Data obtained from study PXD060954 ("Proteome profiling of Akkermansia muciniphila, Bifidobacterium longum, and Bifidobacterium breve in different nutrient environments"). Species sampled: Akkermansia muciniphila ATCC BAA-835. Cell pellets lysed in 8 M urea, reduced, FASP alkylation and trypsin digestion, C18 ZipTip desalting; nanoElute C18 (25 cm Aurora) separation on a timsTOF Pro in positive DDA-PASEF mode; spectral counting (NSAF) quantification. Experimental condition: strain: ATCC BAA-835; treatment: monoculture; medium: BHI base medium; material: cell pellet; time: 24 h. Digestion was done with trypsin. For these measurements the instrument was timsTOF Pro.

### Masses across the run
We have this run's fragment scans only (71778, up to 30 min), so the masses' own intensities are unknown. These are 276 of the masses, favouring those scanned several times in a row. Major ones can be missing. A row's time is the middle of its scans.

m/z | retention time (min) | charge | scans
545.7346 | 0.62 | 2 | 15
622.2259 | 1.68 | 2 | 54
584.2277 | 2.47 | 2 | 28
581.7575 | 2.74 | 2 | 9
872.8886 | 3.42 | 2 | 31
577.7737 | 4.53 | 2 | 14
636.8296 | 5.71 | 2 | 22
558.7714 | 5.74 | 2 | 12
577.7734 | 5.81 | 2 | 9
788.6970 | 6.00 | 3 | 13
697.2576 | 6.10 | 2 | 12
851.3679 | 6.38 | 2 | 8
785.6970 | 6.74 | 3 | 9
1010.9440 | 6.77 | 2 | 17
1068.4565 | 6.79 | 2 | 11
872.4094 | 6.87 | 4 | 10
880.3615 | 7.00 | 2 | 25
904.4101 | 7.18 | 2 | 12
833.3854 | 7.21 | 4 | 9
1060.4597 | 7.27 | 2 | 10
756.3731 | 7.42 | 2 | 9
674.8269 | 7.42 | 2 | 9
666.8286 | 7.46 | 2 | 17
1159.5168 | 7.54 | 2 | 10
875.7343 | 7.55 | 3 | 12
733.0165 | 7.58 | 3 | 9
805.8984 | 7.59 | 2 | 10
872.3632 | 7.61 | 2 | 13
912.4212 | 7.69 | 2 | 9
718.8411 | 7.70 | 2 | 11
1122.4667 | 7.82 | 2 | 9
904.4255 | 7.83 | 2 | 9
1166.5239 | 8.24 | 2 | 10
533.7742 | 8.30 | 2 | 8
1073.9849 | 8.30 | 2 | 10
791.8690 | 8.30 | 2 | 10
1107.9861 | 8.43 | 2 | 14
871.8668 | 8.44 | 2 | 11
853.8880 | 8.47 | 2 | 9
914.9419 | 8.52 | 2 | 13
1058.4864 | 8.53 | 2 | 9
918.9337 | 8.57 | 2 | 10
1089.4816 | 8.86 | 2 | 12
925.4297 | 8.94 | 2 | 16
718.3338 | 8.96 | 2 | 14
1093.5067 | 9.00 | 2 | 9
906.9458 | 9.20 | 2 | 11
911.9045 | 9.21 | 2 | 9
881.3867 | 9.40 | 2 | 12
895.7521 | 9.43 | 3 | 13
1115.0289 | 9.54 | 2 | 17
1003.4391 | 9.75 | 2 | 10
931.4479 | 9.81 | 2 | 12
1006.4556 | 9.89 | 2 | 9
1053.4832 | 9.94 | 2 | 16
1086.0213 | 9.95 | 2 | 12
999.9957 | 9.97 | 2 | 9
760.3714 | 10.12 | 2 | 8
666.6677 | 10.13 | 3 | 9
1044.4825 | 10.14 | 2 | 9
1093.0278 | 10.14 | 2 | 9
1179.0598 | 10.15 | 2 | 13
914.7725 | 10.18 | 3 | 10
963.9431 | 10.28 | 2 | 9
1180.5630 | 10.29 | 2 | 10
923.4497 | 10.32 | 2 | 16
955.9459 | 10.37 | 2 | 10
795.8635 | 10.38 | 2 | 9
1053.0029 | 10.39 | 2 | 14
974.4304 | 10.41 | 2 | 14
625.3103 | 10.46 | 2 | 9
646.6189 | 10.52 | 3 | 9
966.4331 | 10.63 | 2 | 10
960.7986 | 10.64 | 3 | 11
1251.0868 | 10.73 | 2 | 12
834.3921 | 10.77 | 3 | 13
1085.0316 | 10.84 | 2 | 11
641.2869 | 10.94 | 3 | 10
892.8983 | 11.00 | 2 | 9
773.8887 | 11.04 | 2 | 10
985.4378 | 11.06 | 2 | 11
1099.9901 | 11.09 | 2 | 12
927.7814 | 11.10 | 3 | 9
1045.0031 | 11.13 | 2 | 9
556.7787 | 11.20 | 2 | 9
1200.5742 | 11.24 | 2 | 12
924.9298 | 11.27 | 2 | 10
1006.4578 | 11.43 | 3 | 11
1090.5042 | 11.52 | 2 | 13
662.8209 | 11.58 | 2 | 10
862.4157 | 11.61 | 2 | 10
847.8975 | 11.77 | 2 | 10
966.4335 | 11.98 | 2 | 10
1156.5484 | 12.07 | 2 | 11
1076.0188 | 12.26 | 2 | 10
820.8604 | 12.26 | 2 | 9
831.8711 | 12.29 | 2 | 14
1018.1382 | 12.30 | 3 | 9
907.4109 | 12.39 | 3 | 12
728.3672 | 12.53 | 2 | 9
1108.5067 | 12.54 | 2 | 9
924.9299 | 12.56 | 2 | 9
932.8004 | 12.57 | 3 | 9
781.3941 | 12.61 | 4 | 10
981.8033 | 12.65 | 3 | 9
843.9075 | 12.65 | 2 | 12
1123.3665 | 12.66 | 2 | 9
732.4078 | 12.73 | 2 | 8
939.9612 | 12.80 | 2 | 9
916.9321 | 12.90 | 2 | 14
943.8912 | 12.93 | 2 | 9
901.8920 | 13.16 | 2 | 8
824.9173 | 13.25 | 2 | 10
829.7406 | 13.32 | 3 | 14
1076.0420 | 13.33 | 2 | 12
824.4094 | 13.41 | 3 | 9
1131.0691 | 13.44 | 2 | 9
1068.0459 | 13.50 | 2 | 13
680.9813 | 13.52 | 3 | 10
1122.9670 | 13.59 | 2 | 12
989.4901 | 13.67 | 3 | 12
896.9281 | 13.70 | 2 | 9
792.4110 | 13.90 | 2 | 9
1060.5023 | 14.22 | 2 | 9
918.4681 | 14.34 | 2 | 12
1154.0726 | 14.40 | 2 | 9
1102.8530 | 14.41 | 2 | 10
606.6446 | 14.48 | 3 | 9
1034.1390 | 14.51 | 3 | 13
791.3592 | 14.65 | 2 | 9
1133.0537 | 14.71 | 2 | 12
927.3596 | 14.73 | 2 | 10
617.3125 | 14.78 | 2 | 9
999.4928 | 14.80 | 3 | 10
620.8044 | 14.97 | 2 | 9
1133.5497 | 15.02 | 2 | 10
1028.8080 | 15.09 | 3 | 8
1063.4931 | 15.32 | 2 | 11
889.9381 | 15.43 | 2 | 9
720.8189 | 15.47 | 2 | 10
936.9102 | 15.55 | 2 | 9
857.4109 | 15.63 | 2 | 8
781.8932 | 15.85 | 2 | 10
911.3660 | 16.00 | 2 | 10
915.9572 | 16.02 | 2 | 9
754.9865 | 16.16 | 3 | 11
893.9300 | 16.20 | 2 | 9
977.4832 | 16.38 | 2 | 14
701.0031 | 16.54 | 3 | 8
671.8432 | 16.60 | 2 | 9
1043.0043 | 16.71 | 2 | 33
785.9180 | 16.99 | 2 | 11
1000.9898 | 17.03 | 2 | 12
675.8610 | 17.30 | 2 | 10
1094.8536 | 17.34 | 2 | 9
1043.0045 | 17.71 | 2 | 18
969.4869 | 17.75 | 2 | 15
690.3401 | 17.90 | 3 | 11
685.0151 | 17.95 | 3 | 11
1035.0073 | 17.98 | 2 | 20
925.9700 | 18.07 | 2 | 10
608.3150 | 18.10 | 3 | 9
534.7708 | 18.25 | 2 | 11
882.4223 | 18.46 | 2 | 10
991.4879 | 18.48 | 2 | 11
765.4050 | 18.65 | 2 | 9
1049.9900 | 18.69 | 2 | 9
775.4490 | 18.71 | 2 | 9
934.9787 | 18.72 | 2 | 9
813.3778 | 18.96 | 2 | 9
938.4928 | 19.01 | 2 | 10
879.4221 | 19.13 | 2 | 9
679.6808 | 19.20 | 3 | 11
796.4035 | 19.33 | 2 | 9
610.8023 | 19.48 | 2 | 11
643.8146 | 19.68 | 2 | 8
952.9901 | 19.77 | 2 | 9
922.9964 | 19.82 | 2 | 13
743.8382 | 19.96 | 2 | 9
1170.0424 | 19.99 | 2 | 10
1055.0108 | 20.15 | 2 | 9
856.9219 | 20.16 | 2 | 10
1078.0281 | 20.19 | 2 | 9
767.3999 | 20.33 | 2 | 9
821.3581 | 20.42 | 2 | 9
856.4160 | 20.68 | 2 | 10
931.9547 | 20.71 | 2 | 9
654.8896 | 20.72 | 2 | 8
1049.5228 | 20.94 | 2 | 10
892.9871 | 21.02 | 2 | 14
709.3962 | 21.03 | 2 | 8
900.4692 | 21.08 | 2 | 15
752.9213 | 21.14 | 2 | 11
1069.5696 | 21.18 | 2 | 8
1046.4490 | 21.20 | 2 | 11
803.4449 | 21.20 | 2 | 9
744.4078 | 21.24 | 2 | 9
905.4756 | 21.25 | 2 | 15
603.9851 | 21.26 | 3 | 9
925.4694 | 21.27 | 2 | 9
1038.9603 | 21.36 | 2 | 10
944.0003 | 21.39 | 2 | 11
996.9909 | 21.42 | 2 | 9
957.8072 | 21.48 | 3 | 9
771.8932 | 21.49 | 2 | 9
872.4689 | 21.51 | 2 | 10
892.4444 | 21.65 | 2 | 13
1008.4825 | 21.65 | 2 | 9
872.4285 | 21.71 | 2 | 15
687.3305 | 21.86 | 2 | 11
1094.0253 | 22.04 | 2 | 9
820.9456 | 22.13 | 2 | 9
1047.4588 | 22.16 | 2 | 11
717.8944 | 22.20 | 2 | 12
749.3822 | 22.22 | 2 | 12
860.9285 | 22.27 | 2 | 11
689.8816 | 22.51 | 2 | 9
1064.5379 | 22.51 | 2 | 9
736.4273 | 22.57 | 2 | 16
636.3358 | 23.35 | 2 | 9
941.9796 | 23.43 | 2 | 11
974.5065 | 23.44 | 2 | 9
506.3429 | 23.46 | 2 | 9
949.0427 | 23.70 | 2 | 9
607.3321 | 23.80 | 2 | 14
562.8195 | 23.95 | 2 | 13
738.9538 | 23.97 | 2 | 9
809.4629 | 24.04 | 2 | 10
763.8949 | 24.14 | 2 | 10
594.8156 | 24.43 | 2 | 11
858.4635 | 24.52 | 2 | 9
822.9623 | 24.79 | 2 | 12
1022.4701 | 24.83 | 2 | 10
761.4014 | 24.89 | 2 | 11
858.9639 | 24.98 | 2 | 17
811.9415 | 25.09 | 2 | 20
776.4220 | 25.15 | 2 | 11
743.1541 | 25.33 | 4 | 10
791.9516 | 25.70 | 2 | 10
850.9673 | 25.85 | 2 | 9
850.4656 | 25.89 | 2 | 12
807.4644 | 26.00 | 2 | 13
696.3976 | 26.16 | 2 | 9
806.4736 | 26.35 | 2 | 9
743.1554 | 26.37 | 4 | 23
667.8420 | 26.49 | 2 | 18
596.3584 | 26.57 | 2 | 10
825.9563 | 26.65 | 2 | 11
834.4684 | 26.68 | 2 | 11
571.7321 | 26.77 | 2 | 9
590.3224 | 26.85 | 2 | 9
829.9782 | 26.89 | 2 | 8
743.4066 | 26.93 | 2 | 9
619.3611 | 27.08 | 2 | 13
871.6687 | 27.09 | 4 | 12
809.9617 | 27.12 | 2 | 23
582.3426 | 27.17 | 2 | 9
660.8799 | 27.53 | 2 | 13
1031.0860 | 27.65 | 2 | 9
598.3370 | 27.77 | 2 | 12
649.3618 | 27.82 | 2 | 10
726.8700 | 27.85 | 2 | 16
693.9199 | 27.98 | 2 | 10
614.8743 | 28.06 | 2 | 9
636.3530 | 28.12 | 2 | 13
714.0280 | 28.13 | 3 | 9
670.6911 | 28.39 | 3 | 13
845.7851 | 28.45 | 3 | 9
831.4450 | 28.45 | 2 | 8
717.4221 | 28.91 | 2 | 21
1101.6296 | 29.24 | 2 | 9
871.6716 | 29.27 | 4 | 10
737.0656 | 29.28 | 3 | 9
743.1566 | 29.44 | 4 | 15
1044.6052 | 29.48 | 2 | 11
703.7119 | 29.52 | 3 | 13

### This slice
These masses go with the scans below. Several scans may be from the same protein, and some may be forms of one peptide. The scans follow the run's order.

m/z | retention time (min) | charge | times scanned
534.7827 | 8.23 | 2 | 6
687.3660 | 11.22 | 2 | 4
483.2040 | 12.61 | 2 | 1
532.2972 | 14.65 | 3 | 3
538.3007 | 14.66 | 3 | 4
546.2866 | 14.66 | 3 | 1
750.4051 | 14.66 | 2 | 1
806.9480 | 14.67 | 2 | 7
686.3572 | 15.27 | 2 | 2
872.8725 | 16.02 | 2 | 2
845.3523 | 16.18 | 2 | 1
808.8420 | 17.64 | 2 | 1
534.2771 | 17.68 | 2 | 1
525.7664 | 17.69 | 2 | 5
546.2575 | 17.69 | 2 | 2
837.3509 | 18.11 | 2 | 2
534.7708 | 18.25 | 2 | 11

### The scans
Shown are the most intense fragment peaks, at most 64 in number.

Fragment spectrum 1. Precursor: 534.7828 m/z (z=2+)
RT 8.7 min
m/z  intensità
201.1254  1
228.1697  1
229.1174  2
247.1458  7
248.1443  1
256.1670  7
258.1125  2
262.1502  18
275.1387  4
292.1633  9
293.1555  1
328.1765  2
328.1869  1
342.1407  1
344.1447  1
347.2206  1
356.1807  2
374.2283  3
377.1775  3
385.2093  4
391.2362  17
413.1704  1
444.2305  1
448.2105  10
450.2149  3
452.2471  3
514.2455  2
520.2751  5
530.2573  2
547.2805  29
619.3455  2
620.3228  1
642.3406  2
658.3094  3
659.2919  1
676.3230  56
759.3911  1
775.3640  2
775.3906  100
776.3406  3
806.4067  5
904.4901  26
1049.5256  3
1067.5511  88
Rank 1: YKVEVADSR at M+2 (confidence 99%)
Source protein: Uncharacterized protein (Amuc_1409, B2UKV9)
Fragment matches: y2 (262.1502) | y3 (377.1775) | y4 (448.2105) | y5 (547.2805) | y6 (676.3230) | y7 (775.3906) | y8^2 (452.2471) | b2 (292.1633) | b3 (391.2362) | b4 (520.2751) | b5 (619.3455) | y5-NH3 (530.2573) | y6-H2O (658.3094) | y6-NH3 (659.2919) | b2-NH3 (275.1387) | internal KV (228.1697) | internal VE (229.1174) | internal VEV (328.1869)

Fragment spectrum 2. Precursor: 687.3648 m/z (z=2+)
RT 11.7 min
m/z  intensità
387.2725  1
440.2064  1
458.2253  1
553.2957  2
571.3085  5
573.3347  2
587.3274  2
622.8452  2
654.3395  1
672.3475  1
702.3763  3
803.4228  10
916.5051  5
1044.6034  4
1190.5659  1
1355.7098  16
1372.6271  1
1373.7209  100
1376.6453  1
Rank 1: EAEKITEGELVR (confidence 99%)
Source protein: Uncharacterized protein (Amuc_1409, B2UKV9)
Fragment matches: y3 (387.2725) | y5 (573.3347) | y6 (702.3763) | y7 (803.4228) | y8 (916.5051) | y9 (1044.6034) | y10^2 (587.3274) | y11^2 (622.8452) | b4 (458.2253) | b5 (571.3085) | b5-H2O (553.2957) | b6-H2O (654.3395) | precursor (1373.7209)

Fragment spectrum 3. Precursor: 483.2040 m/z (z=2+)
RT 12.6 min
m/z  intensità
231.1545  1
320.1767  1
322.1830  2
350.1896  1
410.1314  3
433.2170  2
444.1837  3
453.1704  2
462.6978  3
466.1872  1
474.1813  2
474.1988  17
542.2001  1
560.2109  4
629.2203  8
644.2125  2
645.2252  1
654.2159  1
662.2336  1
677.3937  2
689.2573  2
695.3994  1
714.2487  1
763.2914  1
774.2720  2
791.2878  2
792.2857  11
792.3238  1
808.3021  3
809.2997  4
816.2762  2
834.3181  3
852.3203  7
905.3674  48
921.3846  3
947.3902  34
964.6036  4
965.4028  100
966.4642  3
Rank 1: IYEAEFR and a calcium ion in place of two protons (+37.947 Da), position not fixed by the fragments (confidence 40%)
Source protein: Uncharacterized protein (Amuc_1409, B2UKV9), if the peptide is right
Fragment matches: y2 (322.1830) | y5 (689.2573) | y6 (852.3203) | b5 (644.2125) | b6 (791.2878) | y3-H2O (433.2170) | y6-H2O (834.3181) | a6 (763.2914) | precursor-H2O^2 (474.1988) | precursor (965.4028)

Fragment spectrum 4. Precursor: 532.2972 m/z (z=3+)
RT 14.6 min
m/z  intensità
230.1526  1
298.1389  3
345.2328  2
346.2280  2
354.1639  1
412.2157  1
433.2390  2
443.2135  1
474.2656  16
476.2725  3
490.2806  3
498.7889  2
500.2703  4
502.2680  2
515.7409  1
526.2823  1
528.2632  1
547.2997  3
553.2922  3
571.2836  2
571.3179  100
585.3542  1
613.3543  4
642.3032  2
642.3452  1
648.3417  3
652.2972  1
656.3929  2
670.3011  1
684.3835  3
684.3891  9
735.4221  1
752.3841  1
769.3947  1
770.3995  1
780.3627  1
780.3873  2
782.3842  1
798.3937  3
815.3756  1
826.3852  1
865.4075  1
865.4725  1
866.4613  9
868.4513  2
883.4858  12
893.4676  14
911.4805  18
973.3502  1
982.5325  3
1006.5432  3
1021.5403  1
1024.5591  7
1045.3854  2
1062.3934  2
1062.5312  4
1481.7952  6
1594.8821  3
Rank 1: IKEEIAASS(-18.01)LPEAVR (confidence 40%); else IKEEIAAS(-18.01)SLPEAVR (confidence 25%)
The peaks do not settle the modification site.
Source protein: Uncharacterized protein (Amuc_1409, B2UKV9), if the peptide is right
Fragment matches, assuming the first: y4 (474.2656) | y5 (571.3179) | y10 (982.5325) | y14 (1481.7952) | b4 (500.2703) | b5 (613.3543) | b6 (684.3891) | b9 (911.4805) | b10 (1024.5591) | y8-NH3^2 (412.2157) | b9-H2O (893.4676) | a6 (656.3929) | a9 (883.4858) | precursor (1594.8821) | internal PEA (298.1389) | internal EEIA (443.2135)

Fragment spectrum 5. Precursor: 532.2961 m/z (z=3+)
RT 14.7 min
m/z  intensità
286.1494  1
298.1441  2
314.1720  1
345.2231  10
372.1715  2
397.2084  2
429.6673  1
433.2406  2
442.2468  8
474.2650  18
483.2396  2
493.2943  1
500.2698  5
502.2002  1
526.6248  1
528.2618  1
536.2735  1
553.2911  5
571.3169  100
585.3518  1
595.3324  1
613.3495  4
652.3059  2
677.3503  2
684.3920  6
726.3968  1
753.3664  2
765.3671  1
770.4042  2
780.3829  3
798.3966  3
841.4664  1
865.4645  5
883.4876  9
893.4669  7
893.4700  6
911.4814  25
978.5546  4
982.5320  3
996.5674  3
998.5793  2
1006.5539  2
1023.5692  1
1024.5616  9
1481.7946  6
Rank 1: IKEEIAAS(-18.01)SLPEAVR (confidence 40%); else IKEEIAASS(-18.01)LPEAVR (confidence 35%)
The peaks do not settle the modification site.
Source protein: Uncharacterized protein (Amuc_1409, B2UKV9), if the peptide is right
Fragment matches, assuming the first: y3 (345.2231) | y4 (474.2650) | y5 (571.3169) | y10 (982.5320) | y13^2 (677.3503) | y14 (1481.7946) | b4 (500.2698) | b5 (613.3495) | b6 (684.3920) | b9 (911.4814) | b10 (1024.5616) | b4-NH3 (483.2396) | b9-H2O (893.4700) | b10-H2O (1006.5539) | a9 (883.4876) | a10 (996.5674) | precursor-NH3^3 (526.6248) | internal EIA (314.1720) | internal PEAV (397.2084)

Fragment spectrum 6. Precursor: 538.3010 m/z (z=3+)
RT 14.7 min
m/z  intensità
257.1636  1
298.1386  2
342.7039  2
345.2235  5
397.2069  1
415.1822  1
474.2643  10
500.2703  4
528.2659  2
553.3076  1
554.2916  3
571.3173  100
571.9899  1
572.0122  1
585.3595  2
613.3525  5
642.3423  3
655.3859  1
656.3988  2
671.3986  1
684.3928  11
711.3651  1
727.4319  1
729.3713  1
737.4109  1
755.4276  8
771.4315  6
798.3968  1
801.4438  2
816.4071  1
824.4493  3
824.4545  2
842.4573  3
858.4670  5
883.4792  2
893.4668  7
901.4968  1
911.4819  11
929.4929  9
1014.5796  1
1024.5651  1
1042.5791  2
Rank 1: IKEEIAASSLPEAVR (confidence 99%)
Source protein: Uncharacterized protein (Amuc_1409, B2UKV9)
Fragment matches: y3 (345.2235) | y4 (474.2643) | y5 (571.3173) | y7 (771.4315) | y8 (858.4670) | b4 (500.2703) | b5 (613.3525) | b6 (684.3928) | b6^2 (342.7039) | b7 (755.4276) | b8 (842.4573) | b9 (929.4929) | b10 (1042.5791) | y2-NH3 (257.1636) | y5-H2O (553.3076) | y5-NH3 (554.2916) | b7-H2O (737.4109) | b8-H2O (824.4493) | b9-H2O (911.4819) | b10-H2O (1024.5651) | a5 (585.3595) | a6 (656.3988) | a7 (727.4319) | a9 (901.4968) | a10 (1014.5796) | internal PEA (298.1386) | internal PEAV (397.2069)

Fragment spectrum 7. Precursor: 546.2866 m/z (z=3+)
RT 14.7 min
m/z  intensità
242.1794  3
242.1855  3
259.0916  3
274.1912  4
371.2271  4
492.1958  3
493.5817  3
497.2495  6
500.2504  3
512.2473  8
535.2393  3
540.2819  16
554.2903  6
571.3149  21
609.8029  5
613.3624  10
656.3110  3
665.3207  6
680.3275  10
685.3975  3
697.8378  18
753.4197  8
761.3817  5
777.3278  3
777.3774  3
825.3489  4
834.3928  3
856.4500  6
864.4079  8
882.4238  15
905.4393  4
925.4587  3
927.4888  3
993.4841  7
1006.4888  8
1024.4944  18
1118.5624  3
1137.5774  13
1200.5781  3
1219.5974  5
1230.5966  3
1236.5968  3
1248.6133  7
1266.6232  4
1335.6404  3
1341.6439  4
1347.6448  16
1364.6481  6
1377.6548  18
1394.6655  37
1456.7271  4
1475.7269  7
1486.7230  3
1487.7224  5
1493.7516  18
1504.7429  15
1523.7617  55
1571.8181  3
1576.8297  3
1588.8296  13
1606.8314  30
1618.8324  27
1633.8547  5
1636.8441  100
Rank 1: IKEEIAASSLPEAVR with an aluminium ion in place of three protons (+23.958 Da); the site is not settled (confidence 90%)
Source protein: Uncharacterized protein (Amuc_1409, B2UKV9)
Fragment matches: y8 (882.4238) | y10 (1024.4944) | y11 (1137.5774) | y12 (1266.6232) | y14 (1523.7617) | b2 (242.1855) | b3 (371.2271) | y7-H2O (777.3774) | y8-H2O (864.4079) | y10-H2O (1006.4888) | y12-H2O (1248.6133) | y13-H2O (1377.6548) | precursor-H2O^3 (540.2819) | precursor (1636.8441)

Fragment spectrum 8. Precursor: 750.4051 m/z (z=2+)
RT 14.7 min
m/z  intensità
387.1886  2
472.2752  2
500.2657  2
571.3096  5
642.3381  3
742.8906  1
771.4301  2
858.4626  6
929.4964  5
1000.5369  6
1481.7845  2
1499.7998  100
Relative to scan 6, this peptide measures about 113.09 Da lighter. The peaks in common include scan 6's y7 and y8. Moved by the same mass: scan 6's b4 to 387.1886 (b3 here), b5 to 500.2657 (b4 here), b6 to 571.3096 (b5 here), b7 to 642.3381 (b6 here), b10 to 929.4964 (b9 here).
Rank 1: KEEIAASSLPEAVR (confidence 90%)
Source protein: Uncharacterized protein (Amuc_1409, B2UKV9)
Fragment matches: y7 (771.4301) | y8 (858.4626) | y10 (1000.5369) | b3 (387.1886) | b4 (500.2657) | b5 (571.3096) | b6 (642.3381) | b9 (929.4964) | a4 (472.2752) | precursor (1499.7998)

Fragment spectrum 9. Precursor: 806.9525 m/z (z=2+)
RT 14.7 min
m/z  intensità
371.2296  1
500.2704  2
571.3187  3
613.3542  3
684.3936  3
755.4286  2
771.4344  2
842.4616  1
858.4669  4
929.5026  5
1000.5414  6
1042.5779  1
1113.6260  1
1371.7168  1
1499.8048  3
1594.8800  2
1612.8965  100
The same neutral mass as scan 6, in a different charge state and at about the same time. Shared peaks include that scan's b5, b6, b7, b8, b10, y5, y7 and y8.
Rank 1: IKEEIAASSLPEAVR (confidence 90%)
Source protein: Uncharacterized protein (Amuc_1409, B2UKV9)
Fragment matches: y5 (571.3187) | y7 (771.4344) | y8 (858.4669) | y10 (1000.5414) | y11 (1113.6260) | y13 (1371.7168) | y14 (1499.8048) | b3 (371.2296) | b4 (500.2704) | b5 (613.3542) | b6 (684.3936) | b7 (755.4286) | b8 (842.4616) | b10 (1042.5779) | precursor (1612.8965)

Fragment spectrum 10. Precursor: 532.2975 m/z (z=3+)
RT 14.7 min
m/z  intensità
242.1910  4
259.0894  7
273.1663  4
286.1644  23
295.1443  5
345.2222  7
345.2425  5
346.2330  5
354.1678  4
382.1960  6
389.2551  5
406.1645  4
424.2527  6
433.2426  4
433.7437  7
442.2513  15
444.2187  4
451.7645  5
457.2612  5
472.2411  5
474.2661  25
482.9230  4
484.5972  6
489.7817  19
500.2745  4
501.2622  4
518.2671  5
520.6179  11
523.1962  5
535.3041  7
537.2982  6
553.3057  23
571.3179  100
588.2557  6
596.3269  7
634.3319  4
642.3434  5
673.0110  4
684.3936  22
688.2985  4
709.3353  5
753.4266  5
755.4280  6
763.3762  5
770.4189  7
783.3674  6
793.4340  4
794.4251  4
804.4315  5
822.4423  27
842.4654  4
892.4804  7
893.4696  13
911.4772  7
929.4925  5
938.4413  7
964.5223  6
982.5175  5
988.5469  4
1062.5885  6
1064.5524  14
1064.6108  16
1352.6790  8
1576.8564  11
Rank 1: IKEEIAASS(-18.01)LPEAVR (confidence 45%)
Source protein: Uncharacterized protein (Amuc_1409, B2UKV9), if the peptide is right
Fragment matches: y3 (345.2222) | y4 (474.2661) | y5 (571.3179) | y5^2 (286.1644) | y7 (753.4266) | y10 (982.5175) | b2 (242.1910) | b4 (500.2745) | b6 (684.3936) | b7 (755.4280) | b8 (842.4654) | b9 (911.4772) | y5-H2O (553.3057) | y8-H2O (822.4423) | y10-H2O (964.5223) | b5-NH3 (596.3269) | b9-H2O (893.4696)

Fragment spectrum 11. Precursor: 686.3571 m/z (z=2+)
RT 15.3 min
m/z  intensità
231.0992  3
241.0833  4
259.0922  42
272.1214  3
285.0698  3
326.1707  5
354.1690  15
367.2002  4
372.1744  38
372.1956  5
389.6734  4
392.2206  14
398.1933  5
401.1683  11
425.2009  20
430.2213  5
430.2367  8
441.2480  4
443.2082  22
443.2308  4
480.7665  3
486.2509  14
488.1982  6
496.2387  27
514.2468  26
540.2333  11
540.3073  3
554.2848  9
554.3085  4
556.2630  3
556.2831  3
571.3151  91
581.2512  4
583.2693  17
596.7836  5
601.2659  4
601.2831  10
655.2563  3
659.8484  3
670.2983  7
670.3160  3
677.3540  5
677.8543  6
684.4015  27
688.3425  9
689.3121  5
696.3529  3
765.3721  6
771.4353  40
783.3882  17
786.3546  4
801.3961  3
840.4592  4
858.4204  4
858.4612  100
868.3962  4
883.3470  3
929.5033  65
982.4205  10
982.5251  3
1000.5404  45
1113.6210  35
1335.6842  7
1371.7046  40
Relative to scan 8, this peptide measures about 128.10 Da lighter. The peaks in common include that scan's y7, y8 and y10. Shifted by that mass: scan 8's b3 to 259.0922 (b2 here), b4 to 372.1744 (b3 here), b5 to 443.2082 (b4 here), b6 to 514.2468 (b5 here), b9 to 801.3961 (b8 here).
Rank 1: EEIAASSLPEAVR (confidence 99%)
Source protein: Uncharacterized protein (Amuc_1409, B2UKV9)
Fragment matches: y5 (571.3151) | y6 (684.4015) | y7 (771.4353) | y8 (858.4612) | y9 (929.5033) | y10 (1000.5404) | y11 (1113.6210) | b2 (259.0922) | b3 (372.1744) | b4 (443.2082) | b5 (514.2468) | b6 (601.2831) | b8 (801.3961) | y5-NH3 (554.2848) | y8-H2O (840.4592) | y10-H2O (982.5251) | b2-H2O (241.0833) | b3-H2O (354.1690) | b4-H2O (425.2009) | b5-H2O (496.2387) | b6-H2O (583.2693) | b7-H2O (670.2983) | b8-H2O (783.3882) | a2 (231.0992) | a5 (486.2509) | precursor-H2O^2 (677.3540) | precursor-NH3^2 (677.8543) | precursor (1371.7046)

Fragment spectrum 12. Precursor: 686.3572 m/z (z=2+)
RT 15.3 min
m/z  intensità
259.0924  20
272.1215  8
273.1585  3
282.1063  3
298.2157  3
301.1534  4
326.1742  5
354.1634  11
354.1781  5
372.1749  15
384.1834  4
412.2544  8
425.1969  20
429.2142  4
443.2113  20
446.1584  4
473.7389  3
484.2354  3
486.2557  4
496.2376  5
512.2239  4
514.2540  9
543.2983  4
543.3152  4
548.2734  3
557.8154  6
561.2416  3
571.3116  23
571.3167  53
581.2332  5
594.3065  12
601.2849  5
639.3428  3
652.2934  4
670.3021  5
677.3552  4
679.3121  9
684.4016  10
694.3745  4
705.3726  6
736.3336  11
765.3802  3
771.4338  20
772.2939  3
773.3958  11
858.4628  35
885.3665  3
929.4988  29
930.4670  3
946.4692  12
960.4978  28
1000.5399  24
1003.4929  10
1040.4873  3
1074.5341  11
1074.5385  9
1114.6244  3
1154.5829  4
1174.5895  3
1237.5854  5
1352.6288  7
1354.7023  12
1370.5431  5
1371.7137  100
The same precursor as scan 11 and at about the same time. The peaks in common include that scan's b5, b6, y5, y6, y7, y8, y9 and y10.
Rank 1: EEIAASSLPEAVR (confidence 99%)
Source protein: Uncharacterized protein (Amuc_1409, B2UKV9)
Fragment matches: y5 (571.3167) | y6 (684.4016) | y7 (771.4338) | y8 (858.4628) | y9 (929.4988) | y10 (1000.5399) | b2 (259.0924) | b3 (372.1749) | b4 (443.2113) | b5 (514.2540) | b6 (601.2849) | b3-H2O (354.1634) | b4-H2O (425.1969) | b5-H2O (496.2376) | b7-H2O (670.3021) | a5 (486.2557) | precursor-H2O^2 (677.3552) | precursor (1371.7137)
Apparently also in the isolation window: AILNPSAGTELTGK [z=2] - b4 (412.2544) | y7 (705.3726) | y10 (960.4978) | y11 (1074.5385)

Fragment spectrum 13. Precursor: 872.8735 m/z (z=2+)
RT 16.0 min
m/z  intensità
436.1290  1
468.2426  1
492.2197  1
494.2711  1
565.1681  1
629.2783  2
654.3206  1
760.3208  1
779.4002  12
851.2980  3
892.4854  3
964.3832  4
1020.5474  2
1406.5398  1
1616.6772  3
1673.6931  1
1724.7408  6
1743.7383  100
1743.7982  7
Rank 1: AGPIEWDSEMHGMER (confidence 90%)
Source protein: Uncharacterized protein (Amuc_1409, B2UKV9)
Fragment matches: y4 (492.2197) | y5 (629.2783) | y6 (760.3208) | y11 (1406.5398) | y13 (1616.6772) | y14 (1673.6931) | b5 (468.2426) | b6 (654.3206)

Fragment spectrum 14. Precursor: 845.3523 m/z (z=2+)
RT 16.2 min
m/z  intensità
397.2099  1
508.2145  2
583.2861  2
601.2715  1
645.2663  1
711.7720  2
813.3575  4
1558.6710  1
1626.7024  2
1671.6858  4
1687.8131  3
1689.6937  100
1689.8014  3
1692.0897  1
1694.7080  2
Rank 1: GPIEWDSEMHGM(+15.99)ER (confidence 90%)
Source protein: Uncharacterized protein (Amuc_1409, B2UKV9)
Fragment matches: y4 (508.2145) | y5 (645.2663) | y11^2 (711.7720) | b4 (397.2099) | b5 (583.2861) | precursor-CH4SO^2 (813.3575) | precursor (1689.6937)

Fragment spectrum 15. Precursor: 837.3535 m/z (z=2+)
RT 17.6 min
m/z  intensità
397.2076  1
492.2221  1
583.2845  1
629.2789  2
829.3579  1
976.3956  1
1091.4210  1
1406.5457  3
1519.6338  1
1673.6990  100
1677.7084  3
Relative to scan 14, this peptide measures about 16.00 Da lighter. The peaks in common include scan 14's b4 and b5. Shifted by that mass: scan 14's y4 to 492.2221, y5 to 629.2789.
Rank 1: GPIEWDSEMHGMER (confidence 90%)
Source protein: Uncharacterized protein (Amuc_1409, B2UKV9)
Fragment matches: y4 (492.2221) | y5 (629.2789) | y8 (976.3956) | y9 (1091.4210) | y11 (1406.5457) | y12 (1519.6338) | b4 (397.2076) | b5 (583.2845) | precursor (1673.6990)

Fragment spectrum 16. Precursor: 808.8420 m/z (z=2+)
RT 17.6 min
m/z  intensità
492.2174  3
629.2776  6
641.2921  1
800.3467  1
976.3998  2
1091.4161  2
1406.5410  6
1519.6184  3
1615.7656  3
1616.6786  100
Compared with scan 15, this peptide measures about 57.02 Da lighter. The peaks in common include that scan's y4, y5, y8, y9, y11 and y12.
Rank 1: PIEWDSEMHGMER (confidence 99%)
Source protein: Uncharacterized protein (Amuc_1409, B2UKV9)
Fragment matches: y4 (492.2174) | y5 (629.2776) | y8 (976.3998) | y9 (1091.4161) | y11 (1406.5410) | y12 (1519.6184) | b5 (641.2921) | precursor (1616.6786)

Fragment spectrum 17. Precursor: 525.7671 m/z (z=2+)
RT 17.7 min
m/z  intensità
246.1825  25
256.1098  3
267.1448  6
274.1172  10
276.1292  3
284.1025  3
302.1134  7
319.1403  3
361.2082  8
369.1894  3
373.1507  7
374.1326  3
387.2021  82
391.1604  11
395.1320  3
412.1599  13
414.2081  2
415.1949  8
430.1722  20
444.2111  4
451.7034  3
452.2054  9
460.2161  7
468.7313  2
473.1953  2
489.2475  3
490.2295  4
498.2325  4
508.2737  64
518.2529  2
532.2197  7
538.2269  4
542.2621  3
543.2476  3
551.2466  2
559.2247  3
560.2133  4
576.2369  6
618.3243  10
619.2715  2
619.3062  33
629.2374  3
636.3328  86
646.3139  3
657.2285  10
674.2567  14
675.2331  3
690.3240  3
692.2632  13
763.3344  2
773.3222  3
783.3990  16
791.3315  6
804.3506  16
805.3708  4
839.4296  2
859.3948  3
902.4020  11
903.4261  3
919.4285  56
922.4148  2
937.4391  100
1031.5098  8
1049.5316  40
Rank 1: IN(-17.03)GFQFDVK (confidence 70%)
Source protein: Uncharacterized protein (Amuc_1409, B2UKV9), if the peptide is right
Fragment matches: y2 (246.1825) | y3 (361.2082) | y4 (508.2737) | y5 (636.3328) | y6 (783.3990) | y8 (937.4391) | b4 (415.1949) | b5 (543.2476) | b6 (690.3240) | y5-H2O (618.3243) | y5-NH3 (619.3062) | y8-H2O (919.4285) | y8-H2O^2 (460.2161) | a4 (387.2021) | internal N(-17.03)GF (302.1134) | internal QFD (391.1604) | internal N(-17.03)GFQ (430.1722) | internal QFDV (490.2295) | internal FQFD (538.2269)

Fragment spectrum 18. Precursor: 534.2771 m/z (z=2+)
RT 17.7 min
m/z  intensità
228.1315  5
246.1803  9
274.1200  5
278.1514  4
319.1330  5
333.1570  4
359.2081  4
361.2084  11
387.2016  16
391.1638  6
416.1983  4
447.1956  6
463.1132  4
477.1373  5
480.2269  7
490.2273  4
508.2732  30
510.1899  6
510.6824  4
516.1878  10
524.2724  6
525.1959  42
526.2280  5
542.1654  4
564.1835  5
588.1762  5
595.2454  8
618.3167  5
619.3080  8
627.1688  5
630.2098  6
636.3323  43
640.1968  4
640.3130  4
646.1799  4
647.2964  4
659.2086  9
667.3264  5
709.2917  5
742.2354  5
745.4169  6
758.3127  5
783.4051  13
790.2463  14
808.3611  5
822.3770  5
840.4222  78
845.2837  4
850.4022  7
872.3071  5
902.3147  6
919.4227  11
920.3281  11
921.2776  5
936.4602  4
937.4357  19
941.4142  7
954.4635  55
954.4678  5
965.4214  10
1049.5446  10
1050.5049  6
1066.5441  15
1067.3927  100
Rank 1: INGFQFDVK (confidence 99%)
Source protein: Uncharacterized protein (Amuc_1409, B2UKV9)
Fragment matches: y2 (246.1803) | y3 (361.2084) | y4 (508.2732) | y5 (636.3323) | y6 (783.4051) | y7 (840.4222) | y8 (954.4678) | b2 (228.1315) | b7 (822.3770) | y5-H2O (618.3167) | y5-NH3 (619.3080) | y8-H2O (936.4602) | y8-NH3 (937.4357) | internal GFQ (333.1570) | internal NGFQ (447.1956) | internal QFDV (490.2273)

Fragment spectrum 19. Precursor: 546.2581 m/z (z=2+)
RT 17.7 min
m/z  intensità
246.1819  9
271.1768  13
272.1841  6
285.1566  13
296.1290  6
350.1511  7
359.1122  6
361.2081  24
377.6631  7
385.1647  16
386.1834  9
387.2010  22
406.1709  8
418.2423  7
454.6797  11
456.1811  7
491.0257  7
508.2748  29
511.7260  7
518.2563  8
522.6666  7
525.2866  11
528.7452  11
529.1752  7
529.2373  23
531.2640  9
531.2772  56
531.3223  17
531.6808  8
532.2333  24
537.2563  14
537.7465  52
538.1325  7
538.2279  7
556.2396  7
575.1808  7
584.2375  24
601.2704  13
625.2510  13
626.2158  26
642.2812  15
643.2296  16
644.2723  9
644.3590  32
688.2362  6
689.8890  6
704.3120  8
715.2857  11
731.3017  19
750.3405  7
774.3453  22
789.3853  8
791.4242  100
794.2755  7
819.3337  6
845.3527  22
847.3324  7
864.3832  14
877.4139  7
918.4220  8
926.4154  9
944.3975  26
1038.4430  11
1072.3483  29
Rank 1: no reliable match

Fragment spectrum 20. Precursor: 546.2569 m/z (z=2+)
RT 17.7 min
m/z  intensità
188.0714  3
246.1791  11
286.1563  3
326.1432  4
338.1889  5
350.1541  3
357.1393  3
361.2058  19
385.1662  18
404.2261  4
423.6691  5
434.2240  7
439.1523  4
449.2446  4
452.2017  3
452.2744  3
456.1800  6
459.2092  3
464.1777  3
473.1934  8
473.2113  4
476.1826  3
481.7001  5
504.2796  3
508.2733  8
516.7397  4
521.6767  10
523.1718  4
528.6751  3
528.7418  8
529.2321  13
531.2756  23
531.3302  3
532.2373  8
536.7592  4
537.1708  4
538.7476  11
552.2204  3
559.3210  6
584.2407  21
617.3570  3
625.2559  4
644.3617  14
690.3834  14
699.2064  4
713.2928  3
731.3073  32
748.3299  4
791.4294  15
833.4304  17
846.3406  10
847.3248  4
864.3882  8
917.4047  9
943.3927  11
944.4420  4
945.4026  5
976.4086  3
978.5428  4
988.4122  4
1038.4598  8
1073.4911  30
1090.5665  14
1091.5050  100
Rank 1: unidentified

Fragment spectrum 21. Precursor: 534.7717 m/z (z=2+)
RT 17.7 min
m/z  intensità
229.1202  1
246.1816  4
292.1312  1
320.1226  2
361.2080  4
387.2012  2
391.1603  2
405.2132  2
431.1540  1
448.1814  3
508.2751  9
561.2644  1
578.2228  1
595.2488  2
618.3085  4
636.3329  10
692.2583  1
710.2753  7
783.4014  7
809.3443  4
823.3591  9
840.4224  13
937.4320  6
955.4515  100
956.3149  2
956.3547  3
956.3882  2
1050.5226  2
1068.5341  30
Relative to scan 18, this peptide measures about 0.99 Da heavier. Recurring here: that scan's y2, y3, y4, y5, y6 and y7. Shifted by that mass: scan 18's b2 to 229.1202, b7 to 823.3591, y8 to 955.4515.
Rank 1: IN(+0.98)GFQFDVK (confidence 99%)
Source protein: Uncharacterized protein (Amuc_1409, B2UKV9)
Fragment matches: y2 (246.1816) | y3 (361.2080) | y4 (508.2751) | y5 (636.3329) | y6 (783.4014) | y7 (840.4224) | y8 (955.4515) | b2 (229.1202) | b5 (561.2644) | b7 (823.3591) | y8-H2O (937.4320) | precursor (1068.5341) | internal N(+0.98)GF (320.1226) | internal QFD (391.1603) | internal N(+0.98)GFQ (448.1814)

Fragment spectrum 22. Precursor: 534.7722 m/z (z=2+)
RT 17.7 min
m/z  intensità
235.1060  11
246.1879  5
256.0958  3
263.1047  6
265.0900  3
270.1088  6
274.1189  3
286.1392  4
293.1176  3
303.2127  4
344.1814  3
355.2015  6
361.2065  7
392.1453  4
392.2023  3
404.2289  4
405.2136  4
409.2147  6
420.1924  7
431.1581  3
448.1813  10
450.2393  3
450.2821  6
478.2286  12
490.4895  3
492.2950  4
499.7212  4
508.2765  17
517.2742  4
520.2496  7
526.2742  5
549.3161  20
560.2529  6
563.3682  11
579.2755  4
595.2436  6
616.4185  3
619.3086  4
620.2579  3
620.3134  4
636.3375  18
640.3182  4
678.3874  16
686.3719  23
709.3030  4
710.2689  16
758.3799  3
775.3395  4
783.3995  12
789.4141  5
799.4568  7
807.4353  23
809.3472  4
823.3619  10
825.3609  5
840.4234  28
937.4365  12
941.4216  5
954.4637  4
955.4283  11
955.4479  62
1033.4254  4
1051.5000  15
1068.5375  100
The same precursor as scan 21 and at about the same time. Shared peaks include that scan's b7, y3, y4, y5, y6, y7 and y8.
Rank 1: IN(+0.98)GFQFDVK (confidence 99%)
Source protein: Uncharacterized protein (Amuc_1409, B2UKV9)
Fragment matches: y3 (361.2065) | y4 (508.2765) | y5 (636.3375) | y6 (783.3995) | y6^2 (392.2023) | y7 (840.4234) | y8 (955.4479) | y8^2 (478.2286) | b3 (286.1392) | b7 (823.3619) | y3-NH3 (344.1814) | y5-NH3 (619.3086) | y8-H2O (937.4365) | precursor (1068.5375) | internal N(+0.98)GFQ (448.1813)

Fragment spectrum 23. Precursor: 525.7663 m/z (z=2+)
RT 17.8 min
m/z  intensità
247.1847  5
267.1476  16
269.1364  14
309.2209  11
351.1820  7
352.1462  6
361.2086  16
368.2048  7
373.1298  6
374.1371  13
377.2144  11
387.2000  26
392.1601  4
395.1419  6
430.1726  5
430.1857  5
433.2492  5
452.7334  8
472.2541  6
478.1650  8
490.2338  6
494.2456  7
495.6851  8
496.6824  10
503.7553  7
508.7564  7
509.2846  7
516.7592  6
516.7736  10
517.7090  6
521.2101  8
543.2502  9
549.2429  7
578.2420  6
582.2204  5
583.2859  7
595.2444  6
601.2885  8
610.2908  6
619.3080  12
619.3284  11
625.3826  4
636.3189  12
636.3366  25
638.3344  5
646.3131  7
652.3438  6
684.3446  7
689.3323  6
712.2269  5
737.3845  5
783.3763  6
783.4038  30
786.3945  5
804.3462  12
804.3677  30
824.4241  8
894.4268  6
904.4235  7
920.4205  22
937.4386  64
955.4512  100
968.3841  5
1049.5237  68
Relative to scan 18, the neutral mass is about 17.02 Da lighter. The peaks in common include scan 18's y3, y5 and y6. Shifted by that mass: scan 18's y8 to 937.4386.
Rank 1: IN(-17.03)GFQFDVK (confidence 75%)
Source protein: Uncharacterized protein (Amuc_1409, B2UKV9), if the peptide is right
Fragment matches: y3 (361.2086) | y5 (636.3366) | y6 (783.4038) | y8 (937.4386) | b5 (543.2502) | b8 (904.4235) | y5-NH3 (619.3080) | y8-NH3 (920.4205) | precursor-H2O^2 (516.7592) | internal N(-17.03)GFQ (430.1726) | internal QFDV (490.2338)

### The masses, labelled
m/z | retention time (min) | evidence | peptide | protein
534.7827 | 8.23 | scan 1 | YKVEVADSR at M+2 | Uncharacterized protein (B2UKV9)
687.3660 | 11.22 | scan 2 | EAEKITEGELVR | Uncharacterized protein (B2UKV9)
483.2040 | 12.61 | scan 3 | IYEAEFR + a calcium ion in place of two protons (+37.947 Da) (site open) (only a guess) | Uncharacterized protein (B2UKV9), if the peptide is right
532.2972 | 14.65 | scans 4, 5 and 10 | IKEEIAASS(-18.01)LPEAVR (only a guess) | Uncharacterized protein (B2UKV9), if the peptide is right
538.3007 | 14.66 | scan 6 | IKEEIAASSLPEAVR | Uncharacterized protein (B2UKV9)
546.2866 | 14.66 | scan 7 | IKEEIAASSLPEAVR with an aluminium ion in place of three protons (+23.958 Da); the site is not settled | Uncharacterized protein (B2UKV9)
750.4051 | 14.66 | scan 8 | KEEIAASSLPEAVR | Uncharacterized protein (B2UKV9)
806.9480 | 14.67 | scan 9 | IKEEIAASSLPEAVR | Uncharacterized protein (B2UKV9)
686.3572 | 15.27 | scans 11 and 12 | EEIAASSLPEAVR | Uncharacterized protein (B2UKV9)
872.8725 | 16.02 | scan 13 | AGPIEWDSEMHGMER | Uncharacterized protein (B2UKV9)
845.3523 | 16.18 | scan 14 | GPIEWDSEMHGM(+15.99)ER | Uncharacterized protein (B2UKV9)
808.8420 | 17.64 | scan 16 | PIEWDSEMHGMER | Uncharacterized protein (B2UKV9)
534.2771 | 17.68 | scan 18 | INGFQFDVK | Uncharacterized protein (B2UKV9)
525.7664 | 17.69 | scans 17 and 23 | IN(-17.03)GFQFDVK (uncertain) | Uncharacterized protein (B2UKV9), if the peptide is right
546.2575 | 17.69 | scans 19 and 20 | unknown | -
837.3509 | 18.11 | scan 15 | GPIEWDSEMHGMER | Uncharacterized protein (B2UKV9)
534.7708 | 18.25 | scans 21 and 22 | IN(+0.98)GFQFDVK | Uncharacterized protein (B2UKV9)

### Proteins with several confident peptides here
- Scans 1, 2, 6, 7, 8, 9, 11, 12, 13, 14, 15, 16, 18, 21 and 22: 9 peptides of Uncharacterized protein (Amuc_1409, B2UKV9). These scans cover residues 44-58, 66-74, 84-98 and 112-132 of its 150 residues. Scans 3, 4, 5, 10, 17 and 23 may belong here too.